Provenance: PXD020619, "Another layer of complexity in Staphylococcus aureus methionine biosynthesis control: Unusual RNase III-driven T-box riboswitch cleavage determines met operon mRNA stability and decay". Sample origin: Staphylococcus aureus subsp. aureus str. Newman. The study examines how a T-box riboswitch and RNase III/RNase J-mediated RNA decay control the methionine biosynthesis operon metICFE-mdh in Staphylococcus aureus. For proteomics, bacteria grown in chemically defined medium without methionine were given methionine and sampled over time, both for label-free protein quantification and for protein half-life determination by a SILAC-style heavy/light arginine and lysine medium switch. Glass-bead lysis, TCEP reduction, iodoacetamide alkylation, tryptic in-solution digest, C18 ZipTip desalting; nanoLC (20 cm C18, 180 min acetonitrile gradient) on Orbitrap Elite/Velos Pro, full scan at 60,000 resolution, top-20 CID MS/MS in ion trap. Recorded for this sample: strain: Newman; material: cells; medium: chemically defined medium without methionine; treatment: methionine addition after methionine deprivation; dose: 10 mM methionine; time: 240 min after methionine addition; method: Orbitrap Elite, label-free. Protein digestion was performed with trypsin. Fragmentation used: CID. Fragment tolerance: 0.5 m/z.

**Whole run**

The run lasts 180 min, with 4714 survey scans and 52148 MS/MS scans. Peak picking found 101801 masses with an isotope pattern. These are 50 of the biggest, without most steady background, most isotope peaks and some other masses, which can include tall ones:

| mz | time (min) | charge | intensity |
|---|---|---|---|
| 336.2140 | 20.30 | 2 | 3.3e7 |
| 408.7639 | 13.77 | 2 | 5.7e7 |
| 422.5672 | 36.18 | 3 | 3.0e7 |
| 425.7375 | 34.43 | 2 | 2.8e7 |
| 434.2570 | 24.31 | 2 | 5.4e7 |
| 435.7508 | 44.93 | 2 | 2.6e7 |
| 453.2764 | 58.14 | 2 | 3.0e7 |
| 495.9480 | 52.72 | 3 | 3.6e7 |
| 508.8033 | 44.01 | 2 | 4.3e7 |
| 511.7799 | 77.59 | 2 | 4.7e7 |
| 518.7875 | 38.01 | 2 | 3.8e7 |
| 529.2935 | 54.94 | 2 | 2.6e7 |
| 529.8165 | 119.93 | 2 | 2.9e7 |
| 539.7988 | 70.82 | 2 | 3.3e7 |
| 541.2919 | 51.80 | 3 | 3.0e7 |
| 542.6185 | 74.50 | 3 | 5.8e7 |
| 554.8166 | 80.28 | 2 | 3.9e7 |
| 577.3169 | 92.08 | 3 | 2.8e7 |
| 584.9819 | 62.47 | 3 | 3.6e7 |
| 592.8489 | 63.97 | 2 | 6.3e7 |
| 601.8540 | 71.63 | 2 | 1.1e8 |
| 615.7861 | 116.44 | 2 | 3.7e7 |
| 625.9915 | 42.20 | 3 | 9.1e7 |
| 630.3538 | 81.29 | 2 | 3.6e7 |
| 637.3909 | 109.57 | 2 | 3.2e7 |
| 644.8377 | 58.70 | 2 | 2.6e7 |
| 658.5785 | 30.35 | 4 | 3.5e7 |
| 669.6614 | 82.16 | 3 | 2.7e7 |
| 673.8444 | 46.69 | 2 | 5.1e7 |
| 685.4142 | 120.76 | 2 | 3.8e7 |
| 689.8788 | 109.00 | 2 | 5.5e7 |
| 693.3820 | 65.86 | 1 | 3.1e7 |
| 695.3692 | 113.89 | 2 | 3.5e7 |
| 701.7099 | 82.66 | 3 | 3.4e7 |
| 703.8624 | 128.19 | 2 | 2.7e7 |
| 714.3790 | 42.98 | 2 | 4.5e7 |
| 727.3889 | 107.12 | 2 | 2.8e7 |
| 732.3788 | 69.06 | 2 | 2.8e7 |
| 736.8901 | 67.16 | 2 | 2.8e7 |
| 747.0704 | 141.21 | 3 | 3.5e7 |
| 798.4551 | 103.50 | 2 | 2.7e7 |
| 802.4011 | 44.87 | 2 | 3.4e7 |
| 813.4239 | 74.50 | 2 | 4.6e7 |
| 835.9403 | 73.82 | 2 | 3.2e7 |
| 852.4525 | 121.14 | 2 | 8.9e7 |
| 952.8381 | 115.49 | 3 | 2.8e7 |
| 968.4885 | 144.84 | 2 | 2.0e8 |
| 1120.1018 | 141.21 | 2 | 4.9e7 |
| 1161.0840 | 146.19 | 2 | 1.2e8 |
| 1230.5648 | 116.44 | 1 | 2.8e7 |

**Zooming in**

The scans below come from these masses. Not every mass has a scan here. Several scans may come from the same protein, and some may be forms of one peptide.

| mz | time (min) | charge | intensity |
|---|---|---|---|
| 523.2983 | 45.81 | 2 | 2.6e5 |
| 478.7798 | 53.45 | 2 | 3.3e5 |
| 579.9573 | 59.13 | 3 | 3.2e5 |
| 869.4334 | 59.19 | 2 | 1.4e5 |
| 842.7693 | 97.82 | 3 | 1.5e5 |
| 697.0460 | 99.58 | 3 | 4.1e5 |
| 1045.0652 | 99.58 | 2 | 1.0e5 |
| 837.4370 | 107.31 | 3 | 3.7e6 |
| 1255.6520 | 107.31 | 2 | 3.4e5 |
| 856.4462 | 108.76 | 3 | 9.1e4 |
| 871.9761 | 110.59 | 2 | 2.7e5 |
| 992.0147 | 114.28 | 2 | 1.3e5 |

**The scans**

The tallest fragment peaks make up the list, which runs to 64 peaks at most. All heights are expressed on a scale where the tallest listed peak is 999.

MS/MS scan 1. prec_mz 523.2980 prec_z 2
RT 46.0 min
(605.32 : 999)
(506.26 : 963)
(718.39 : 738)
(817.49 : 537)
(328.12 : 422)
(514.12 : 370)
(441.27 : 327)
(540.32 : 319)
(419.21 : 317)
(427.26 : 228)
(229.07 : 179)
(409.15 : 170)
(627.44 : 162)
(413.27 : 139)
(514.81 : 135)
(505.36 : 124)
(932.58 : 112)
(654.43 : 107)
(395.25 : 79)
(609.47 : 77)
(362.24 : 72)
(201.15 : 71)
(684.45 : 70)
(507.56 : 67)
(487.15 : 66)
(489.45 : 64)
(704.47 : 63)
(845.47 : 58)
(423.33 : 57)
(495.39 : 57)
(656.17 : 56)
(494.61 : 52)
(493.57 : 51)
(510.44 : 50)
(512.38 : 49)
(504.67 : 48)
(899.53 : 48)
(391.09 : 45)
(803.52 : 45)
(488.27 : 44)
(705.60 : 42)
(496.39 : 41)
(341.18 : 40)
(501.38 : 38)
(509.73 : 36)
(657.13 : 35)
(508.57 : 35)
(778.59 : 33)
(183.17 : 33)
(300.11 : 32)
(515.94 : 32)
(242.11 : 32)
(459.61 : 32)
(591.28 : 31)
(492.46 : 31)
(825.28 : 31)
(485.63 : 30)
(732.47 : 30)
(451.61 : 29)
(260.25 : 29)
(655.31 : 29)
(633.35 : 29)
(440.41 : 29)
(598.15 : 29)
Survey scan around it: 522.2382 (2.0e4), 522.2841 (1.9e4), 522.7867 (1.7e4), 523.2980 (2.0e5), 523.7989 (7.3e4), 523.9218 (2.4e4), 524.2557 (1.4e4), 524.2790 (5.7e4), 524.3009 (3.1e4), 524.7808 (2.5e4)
What it could be:
- IDVLVSGSQK, near certain
Ion assignments:
201.15,a_2
229.07,b_2
300.11,a_3
328.12,b_3
362.24,y_3
409.15,y_8++
413.27,a_4
419.21,y_4
423.33,b_4-H2O
441.27,b_4
506.26,y_5
512.38,a_5
514.12,precursor-H2O++
540.32,b_5
605.32,y_6
627.44,b_6
684.45,b_7
718.39,y_7
817.49,y_8
899.53,b_9
932.58,y_9

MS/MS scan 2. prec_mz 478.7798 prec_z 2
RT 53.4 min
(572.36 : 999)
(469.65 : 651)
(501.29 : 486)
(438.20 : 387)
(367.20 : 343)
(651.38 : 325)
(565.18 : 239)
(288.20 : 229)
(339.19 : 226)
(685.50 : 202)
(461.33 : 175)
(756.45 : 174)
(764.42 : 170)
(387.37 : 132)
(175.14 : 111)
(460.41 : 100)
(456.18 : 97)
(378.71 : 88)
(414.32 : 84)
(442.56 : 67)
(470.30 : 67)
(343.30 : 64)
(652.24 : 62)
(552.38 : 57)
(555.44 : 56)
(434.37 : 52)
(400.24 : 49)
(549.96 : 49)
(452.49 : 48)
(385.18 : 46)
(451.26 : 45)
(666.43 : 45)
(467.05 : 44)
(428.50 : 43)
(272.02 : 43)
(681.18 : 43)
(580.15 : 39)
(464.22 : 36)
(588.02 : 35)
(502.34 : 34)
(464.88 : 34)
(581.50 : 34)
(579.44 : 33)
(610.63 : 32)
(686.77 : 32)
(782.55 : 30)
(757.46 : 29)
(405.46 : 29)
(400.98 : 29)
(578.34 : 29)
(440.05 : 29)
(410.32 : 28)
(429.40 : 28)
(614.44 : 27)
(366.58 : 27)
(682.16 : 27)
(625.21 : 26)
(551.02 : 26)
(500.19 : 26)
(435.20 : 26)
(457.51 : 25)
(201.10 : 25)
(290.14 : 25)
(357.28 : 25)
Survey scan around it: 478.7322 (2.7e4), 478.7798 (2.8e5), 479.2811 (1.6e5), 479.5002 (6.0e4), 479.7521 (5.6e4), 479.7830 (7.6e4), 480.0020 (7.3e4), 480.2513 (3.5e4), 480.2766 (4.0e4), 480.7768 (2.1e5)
What it could be:
- EAALANVIR, near certain
Ion assignments:
175.14,y_1
201.10,b_2
288.20,y_2
367.20,b_4-H2O
378.71,y_7++
385.18,b_4
387.37,y_3
414.32,y_8++
438.20,b_5-H2O
456.18,b_5
469.65,precursor-H2O++
501.29,y_4
502.34,y_4 isotope
552.38,b_6-H2O
572.36,y_5
651.38,b_7-H2O
685.50,y_6
756.45,y_7
757.46,y_7 isotope
764.42,b_8-H2O
782.55,b_8

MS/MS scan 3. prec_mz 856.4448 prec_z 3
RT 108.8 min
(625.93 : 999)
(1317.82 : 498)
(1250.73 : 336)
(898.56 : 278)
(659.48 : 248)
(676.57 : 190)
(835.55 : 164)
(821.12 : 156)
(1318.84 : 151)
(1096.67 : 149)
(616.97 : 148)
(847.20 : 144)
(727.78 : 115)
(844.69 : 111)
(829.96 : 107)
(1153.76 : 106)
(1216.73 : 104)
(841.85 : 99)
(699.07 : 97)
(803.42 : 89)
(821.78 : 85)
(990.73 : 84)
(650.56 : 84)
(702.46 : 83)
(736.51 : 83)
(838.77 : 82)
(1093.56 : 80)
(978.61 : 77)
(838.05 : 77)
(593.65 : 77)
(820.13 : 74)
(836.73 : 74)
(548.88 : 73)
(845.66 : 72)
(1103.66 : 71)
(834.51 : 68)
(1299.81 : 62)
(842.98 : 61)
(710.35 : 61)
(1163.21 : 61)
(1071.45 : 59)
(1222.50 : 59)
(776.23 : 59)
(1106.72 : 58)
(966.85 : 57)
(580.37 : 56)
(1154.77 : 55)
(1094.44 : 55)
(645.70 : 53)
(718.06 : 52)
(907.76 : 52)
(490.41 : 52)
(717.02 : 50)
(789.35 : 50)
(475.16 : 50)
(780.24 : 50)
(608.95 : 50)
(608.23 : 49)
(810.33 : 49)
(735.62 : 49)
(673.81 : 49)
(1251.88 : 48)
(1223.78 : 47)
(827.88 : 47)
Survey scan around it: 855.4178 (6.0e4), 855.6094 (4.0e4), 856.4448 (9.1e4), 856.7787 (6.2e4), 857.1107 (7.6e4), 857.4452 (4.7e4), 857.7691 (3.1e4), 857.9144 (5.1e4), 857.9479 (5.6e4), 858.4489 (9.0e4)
What it could be:
- MYYH[Carbamidomethyl]QPLLLTPGPTPVPDAIMR, long shot
- [Carbamidomethyl]-MYYHQPLLLTPGPTPVPDAIMR, long shot
Ion assignments (top candidate):
490.41,y_4
548.88,y_10++
608.95,b_9++
616.97,y_12-H2O++
625.93,y_12++
659.48,b_10++
676.57,y_13++
699.07,b_11-H2O++
702.46,y_6
736.51,b_12++
835.55,b_14++
898.56,y_8
1096.67,y_10
1103.66,b_8
1153.76,y_11
1154.77,y_11 isotope
1216.73,b_9
1250.73,y_12
1251.88,y_12 isotope
1299.81,b_10-H2O
1317.82,b_10
1318.84,b_10 isotope

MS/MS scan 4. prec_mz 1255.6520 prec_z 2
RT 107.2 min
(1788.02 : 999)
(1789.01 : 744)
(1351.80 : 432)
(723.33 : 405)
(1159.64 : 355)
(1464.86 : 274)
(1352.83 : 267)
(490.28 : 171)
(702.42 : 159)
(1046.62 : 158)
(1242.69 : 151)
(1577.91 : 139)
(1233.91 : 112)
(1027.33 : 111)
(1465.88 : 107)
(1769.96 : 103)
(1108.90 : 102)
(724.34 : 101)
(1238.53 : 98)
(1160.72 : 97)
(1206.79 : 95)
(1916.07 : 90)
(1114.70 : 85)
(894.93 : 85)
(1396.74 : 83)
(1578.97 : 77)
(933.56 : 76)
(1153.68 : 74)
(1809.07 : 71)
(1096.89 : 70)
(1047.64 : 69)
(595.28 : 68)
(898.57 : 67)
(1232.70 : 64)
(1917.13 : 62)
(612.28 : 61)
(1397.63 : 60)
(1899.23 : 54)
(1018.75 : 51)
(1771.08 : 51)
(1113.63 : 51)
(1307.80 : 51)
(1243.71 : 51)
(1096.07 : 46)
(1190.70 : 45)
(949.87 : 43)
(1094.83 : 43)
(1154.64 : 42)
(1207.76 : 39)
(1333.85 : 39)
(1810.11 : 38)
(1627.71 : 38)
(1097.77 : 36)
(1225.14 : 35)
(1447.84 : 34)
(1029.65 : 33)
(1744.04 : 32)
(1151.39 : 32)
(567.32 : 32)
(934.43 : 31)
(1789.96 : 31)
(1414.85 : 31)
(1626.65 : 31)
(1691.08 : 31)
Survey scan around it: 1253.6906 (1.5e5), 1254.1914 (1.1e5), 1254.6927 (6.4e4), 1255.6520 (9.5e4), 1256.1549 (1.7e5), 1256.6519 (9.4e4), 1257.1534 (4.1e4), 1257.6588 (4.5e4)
What it could be:
- MYYHQPLLLTPGPTPVPDAIMR, near certain
Ion assignments:
490.28,y_4
567.32,a_4
595.28,b_4
702.42,y_6
723.33,b_5
724.34,b_5 isotope
894.93,y_17++
898.57,y_8
933.56,b_7
934.43,b_7 isotope
1027.33,y_19++
1029.65,b_8-NH3
1046.62,b_8
1047.64,b_8 isotope
1108.90,y_20++
1153.68,y_11
1154.64,y_11 isotope
1159.64,b_9
1160.72,b_9 isotope
1242.69,b_10-H2O
1333.85,y_13-H2O
1351.80,y_13
1352.83,y_13 isotope
1396.74,b_12-H2O
1414.85,b_12
1447.84,y_14-NH3
1464.86,y_14
1465.88,y_14 isotope
1577.91,y_15
1578.97,y_15 isotope
1691.08,y_16
1769.96,y_17-H2O
1788.02,y_17
1789.01,y_17 isotope
1809.07,b_16
1810.11,b_16 isotope
1899.23,y_18-NH3
1916.07,y_18
1917.13,y_18 isotope

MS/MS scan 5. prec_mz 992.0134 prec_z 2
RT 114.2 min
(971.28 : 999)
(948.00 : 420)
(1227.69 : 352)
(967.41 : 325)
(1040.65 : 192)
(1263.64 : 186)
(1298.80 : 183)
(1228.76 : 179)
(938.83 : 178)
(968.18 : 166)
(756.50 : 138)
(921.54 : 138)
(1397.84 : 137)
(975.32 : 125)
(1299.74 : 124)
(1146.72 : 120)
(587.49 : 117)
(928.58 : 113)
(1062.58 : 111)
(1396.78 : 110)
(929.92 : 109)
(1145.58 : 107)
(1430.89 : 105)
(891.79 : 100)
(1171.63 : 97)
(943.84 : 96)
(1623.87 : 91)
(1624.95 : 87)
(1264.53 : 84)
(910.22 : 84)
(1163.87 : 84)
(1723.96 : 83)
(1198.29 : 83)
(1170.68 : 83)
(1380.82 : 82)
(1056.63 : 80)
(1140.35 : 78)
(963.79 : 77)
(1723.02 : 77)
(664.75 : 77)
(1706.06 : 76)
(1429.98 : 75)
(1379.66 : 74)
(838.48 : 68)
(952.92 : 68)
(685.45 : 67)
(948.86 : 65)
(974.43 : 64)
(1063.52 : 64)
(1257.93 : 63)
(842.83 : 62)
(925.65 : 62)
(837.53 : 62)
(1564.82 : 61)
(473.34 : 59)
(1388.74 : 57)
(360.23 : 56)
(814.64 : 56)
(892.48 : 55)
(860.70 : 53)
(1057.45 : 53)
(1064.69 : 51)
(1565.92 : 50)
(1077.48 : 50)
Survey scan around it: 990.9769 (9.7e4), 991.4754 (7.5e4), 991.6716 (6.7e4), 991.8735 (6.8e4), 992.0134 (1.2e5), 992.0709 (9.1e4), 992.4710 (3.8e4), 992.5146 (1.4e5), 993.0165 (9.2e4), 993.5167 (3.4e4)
What it could be:
- DLLDEVAGNQNNINLVNK, near certain
Ion assignments:
360.23,y_3
473.34,y_4
587.49,y_5
685.45,b_6
756.50,b_7
814.64,y_7
925.65,y_17-H2O++
928.58,y_8
1056.63,y_9
1057.45,y_9 isotope
1170.68,y_10
1227.69,y_11
1228.76,y_11 isotope
1298.80,y_12
1299.74,y_12 isotope
1379.66,b_13-NH3
1380.82,y_13-NH3
1396.78,b_13
1397.84,y_13
1623.87,b_15
1624.95,b_15 isotope
1706.06,b_16-NH3
1723.02,b_16
1723.96,b_16 isotope

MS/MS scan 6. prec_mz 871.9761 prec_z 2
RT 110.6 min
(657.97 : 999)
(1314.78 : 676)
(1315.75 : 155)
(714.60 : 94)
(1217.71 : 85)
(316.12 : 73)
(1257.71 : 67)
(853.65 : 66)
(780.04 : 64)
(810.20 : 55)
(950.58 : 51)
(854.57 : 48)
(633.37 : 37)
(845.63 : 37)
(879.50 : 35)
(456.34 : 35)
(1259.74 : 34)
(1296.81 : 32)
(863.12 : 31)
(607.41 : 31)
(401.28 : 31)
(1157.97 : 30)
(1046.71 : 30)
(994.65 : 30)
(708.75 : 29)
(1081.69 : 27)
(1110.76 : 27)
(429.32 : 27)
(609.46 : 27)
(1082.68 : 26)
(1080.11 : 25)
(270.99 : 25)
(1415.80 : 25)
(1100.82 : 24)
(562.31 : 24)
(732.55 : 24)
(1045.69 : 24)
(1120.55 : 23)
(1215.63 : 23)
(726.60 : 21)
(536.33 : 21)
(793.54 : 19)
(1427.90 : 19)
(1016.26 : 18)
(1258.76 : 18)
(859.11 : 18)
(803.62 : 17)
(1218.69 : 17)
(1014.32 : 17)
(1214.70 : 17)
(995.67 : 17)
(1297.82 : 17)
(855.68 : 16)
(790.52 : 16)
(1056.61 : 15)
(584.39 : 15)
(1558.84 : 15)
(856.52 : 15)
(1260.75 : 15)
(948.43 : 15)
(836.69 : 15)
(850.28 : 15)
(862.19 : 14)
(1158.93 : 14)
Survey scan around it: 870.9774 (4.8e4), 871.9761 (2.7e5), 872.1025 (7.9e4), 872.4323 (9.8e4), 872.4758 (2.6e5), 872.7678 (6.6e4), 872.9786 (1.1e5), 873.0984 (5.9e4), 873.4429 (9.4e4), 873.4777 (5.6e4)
What it could be:
- AIMLPPGLAFVAYSHR, near certain
Ion assignments:
316.12,b_3
401.28,a_4
429.32,b_4
562.31,y_4
609.46,y_11++
633.37,y_5
657.97,y_12++
714.60,y_13++
732.55,y_6
780.04,y_14++
793.54,b_8
863.12,precursor-H2O++
879.50,y_7
950.58,y_8
1045.69,y_9-H2O
1046.71,y_9-NH3
1110.76,b_11
1120.55,y_10
1217.71,y_11
1218.69,y_11 isotope
1296.81,y_12-H2O
1314.78,y_12
1315.75,y_12 isotope

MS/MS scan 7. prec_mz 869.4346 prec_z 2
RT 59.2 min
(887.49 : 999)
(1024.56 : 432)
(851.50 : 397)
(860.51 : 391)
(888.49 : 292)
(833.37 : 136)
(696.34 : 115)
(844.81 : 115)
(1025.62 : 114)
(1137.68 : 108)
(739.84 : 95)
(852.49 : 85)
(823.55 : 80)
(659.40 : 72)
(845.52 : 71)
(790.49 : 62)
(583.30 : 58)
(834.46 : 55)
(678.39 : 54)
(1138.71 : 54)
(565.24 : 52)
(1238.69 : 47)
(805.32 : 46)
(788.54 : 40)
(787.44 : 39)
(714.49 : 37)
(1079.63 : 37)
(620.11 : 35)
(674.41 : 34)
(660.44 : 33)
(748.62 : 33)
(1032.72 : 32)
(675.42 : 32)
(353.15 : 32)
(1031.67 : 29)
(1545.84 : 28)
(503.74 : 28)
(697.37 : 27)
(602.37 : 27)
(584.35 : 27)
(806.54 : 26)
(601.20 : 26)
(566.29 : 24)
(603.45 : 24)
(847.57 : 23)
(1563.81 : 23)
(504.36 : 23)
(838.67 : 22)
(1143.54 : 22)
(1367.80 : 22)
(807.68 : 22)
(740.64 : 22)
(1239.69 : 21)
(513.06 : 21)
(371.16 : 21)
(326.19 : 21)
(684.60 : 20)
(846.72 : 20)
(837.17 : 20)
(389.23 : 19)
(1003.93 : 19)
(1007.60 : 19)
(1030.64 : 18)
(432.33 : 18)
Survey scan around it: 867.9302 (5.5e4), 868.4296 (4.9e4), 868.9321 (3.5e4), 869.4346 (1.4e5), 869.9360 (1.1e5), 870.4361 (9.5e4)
What it could be:
- EIQETLHPMGGLQER, near certain
Ion assignments:
353.15,b_3-H2O
371.16,b_3
432.33,y_3
513.06,y_9++
583.30,b_5-H2O
601.20,b_5
602.37,y_5
620.11,y_11++
659.40,y_6
660.44,y_6 isotope
696.34,b_6-H2O
714.49,b_6
739.84,y_13-H2O++ or y_13-NH3++
748.62,y_13++
790.49,y_7
823.55,a_7
833.37,b_7-H2O
851.50,b_7
852.49,b_7 isotope
860.51,precursor-H2O++
887.49,y_8
888.49,y_8 isotope
1007.60,y_9-NH3
1024.56,y_9
1025.62,y_9 isotope
1079.63,b_9
1137.68,y_10
1138.71,y_10 isotope
1238.69,y_11
1239.69,y_11 isotope
1367.80,y_12
1545.84,b_14-H2O
1563.81,b_14

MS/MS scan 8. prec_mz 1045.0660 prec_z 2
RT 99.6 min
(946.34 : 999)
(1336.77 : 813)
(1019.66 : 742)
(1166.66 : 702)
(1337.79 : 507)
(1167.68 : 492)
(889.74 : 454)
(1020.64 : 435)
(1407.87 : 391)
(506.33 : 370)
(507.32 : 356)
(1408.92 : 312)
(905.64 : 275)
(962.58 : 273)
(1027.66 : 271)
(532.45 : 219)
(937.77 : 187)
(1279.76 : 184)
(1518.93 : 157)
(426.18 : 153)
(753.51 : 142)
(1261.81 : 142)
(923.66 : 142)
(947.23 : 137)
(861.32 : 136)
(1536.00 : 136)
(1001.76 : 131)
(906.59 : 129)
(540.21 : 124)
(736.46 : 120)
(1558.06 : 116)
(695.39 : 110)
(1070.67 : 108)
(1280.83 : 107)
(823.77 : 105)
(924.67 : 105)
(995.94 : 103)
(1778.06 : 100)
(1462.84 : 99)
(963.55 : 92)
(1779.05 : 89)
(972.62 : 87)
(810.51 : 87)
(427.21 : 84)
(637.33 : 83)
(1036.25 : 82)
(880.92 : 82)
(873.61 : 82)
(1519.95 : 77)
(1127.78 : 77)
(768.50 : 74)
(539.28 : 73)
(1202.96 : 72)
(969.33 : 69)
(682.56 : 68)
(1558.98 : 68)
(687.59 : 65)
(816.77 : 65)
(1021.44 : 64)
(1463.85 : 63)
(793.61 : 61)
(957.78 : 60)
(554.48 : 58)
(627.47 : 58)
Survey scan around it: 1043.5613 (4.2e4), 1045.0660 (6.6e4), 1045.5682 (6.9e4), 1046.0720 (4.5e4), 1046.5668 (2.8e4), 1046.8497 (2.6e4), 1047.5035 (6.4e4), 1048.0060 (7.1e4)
What it could be:
- VVIGGQQAGLFGGPLYTFHK, near certain
Ion assignments:
532.45,y_4
554.48,b_6
682.56,b_7
695.39,y_5
736.46,b_8-NH3
753.51,b_8
768.50,y_14++
793.61,b_9-NH3
810.51,b_9
861.32,y_16++
889.74,y_17++
905.64,y_7 or b_10-H2O
923.66,b_10
924.67,b_10 isotope
946.34,y_18++
962.58,y_8
963.55,y_8 isotope
995.94,y_19++
1019.66,y_9
1020.64,y_9 isotope
1036.25,precursor-H2O++
1070.67,b_11
1127.78,b_12
1166.66,y_10
1167.68,y_10 isotope
1261.81,y_11-H2O
1279.76,y_11
1280.83,y_11 isotope
1336.77,y_12
1337.79,y_12 isotope
1407.87,y_13
1408.92,y_13 isotope
1518.93,y_14-NH3
1519.95,y_14-NH3 isotope
1536.00,y_14
1558.06,b_16
1558.98,b_16 isotope
1778.06,y_17
1779.05,y_17 isotope

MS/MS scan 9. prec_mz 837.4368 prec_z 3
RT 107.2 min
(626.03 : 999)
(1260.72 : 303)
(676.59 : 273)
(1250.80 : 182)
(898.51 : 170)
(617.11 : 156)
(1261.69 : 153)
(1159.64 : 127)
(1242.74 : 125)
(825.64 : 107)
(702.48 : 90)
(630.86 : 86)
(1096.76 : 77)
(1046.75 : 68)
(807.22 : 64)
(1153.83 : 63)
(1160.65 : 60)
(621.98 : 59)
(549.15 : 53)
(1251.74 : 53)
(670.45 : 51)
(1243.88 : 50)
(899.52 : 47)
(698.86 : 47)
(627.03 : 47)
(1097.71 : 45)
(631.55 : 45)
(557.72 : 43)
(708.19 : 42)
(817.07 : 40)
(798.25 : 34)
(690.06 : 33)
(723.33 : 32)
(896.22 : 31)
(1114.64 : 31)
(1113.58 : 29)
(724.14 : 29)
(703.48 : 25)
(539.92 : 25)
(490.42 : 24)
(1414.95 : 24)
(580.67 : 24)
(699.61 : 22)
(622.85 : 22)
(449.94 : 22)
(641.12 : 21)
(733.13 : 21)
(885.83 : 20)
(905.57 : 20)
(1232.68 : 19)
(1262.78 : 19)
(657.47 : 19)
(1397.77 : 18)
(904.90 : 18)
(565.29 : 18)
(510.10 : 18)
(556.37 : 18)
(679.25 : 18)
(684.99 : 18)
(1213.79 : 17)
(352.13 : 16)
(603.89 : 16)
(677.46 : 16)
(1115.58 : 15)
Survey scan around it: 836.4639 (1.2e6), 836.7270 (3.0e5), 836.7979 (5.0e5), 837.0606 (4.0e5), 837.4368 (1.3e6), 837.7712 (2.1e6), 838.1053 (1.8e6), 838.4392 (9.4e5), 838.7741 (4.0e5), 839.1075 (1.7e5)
Same neutral mass as scan 4, in a different charge state and at about the same time. The peaks in common include that scan's b_5, b_9, b_12, y_4, y_6, y_8 and y_11.
What it could be:
- MYYHQPLLLTPGPTPVPDAIMR, very likely
Ion assignments:
449.94,y_8++
490.42,y_4
549.15,y_10++
580.67,b_9++
617.11,y_12-H2O++
626.03,y_12++
630.86,b_10++
676.59,y_13++
702.48,y_6
703.48,y_6 isotope
708.19,b_12++
723.33,b_5
733.13,y_14++
807.22,b_14++
896.22,b_16-H2O++
898.51,y_8
899.52,y_8 isotope
1096.76,y_10
1097.71,y_10 isotope
1153.83,y_11
1159.64,b_9
1160.65,b_9 isotope
1242.74,b_10-H2O
1243.88,b_10-H2O isotope
1250.80,y_12
1251.74,y_12 isotope
1260.72,b_10
1261.69,b_10 isotope
1414.95,b_12

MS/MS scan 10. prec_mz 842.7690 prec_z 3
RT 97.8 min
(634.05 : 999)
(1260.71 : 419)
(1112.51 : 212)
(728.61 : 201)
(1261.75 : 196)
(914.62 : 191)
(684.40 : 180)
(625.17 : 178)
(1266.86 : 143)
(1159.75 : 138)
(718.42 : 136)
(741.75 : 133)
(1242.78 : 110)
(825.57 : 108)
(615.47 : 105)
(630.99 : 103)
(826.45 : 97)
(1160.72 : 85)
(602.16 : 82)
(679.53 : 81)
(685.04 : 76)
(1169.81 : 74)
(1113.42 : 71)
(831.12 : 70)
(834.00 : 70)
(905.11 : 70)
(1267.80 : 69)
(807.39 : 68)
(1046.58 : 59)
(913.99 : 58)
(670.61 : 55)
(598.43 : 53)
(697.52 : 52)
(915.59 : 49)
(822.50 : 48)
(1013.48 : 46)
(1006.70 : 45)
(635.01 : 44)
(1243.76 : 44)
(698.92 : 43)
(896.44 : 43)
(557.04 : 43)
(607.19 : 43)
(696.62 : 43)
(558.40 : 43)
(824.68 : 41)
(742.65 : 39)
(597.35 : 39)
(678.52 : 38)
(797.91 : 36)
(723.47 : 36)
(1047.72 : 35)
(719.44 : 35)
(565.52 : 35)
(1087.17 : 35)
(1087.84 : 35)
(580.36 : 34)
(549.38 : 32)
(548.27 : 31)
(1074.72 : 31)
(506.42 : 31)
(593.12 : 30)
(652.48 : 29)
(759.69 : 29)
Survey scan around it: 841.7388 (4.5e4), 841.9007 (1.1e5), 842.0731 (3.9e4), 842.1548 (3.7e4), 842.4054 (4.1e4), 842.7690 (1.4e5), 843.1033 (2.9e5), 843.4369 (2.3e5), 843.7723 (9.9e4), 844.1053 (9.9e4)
Compared with scan 4, the neutral mass is about 16.00 Da heavier. Shared peaks include scan 4's b_5 and b_9. Shifted by that mass: scan 4's y_4 to 506.42, y_6 to 718.42, y_8 to 914.62, y_11 to 1169.81.
What it could be:
- MYYHQPLLLTPGPTPVPDAIM[Oxidation]R, very likely
Ion assignments:
506.42,y_4
625.17,y_12-H2O++
630.99,b_10++
634.05,y_12++
679.53,b_11++
684.40,y_13++
718.42,y_6
719.44,y_6 isotope
723.47,b_5
905.11,b_16++
914.62,y_8
1112.51,y_10
1113.42,y_10 isotope
1159.75,b_9
1160.72,b_9 isotope
1169.81,y_11
1242.78,b_10-H2O
1260.71,b_10
1261.75,b_10 isotope
1266.86,y_12
1267.80,y_12 isotope

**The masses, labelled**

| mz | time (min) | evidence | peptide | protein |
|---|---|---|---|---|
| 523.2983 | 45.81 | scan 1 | IDVLVSGSQK | Aminotransferase, class V (A0A0H3K8Z8) |
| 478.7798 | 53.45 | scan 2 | EAALANVIR | bshC |
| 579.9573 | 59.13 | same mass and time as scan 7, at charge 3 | EIQETLHPMGGLQER | bshC |
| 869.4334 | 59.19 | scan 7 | EIQETLHPMGGLQER | bshC |
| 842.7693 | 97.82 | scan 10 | MYYHQPLLLTPGPTPVPDAIM[Oxidation]R | Aminotransferase, class V (A0A0H3K8Z8) |
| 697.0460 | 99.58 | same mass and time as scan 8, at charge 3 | VVIGGQQAGLFGGPLYTFHK | bshC |
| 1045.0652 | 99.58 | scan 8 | VVIGGQQAGLFGGPLYTFHK | bshC |
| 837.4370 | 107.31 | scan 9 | MYYHQPLLLTPGPTPVPDAIMR | Aminotransferase, class V (A0A0H3K8Z8) |
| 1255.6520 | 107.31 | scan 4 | MYYHQPLLLTPGPTPVPDAIMR | Aminotransferase, class V (A0A0H3K8Z8) |
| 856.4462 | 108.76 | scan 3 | MYYH[Carbamidomethyl]QPLLLTPGPTPVPDAIMR (only a guess) | Aminotransferase, class V (A0A0H3K8Z8), if the peptide is right |
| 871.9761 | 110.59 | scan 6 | AIMLPPGLAFVAYSHR | Aminotransferase, class V (A0A0H3K8Z8) |
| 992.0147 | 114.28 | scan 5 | DLLDEVAGNQNNINLVNK | bshC |

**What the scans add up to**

- Scans 1, 4, 6, 9 and 10: 3 peptides of Aminotransferase, class V (NWMN_1616, A0A0H3K8Z8). These scans cover residues 1-22 and 186-211 of its 386 residues. Scan 3 may belong here too.
- Scans 2, 5, 7 and 8: 4 peptides of Putative cysteine ligase BshC (bshC, A6QG77). These scans cover residues 51-59, 84-103, 438-455 and 488-502 of its 537 residues.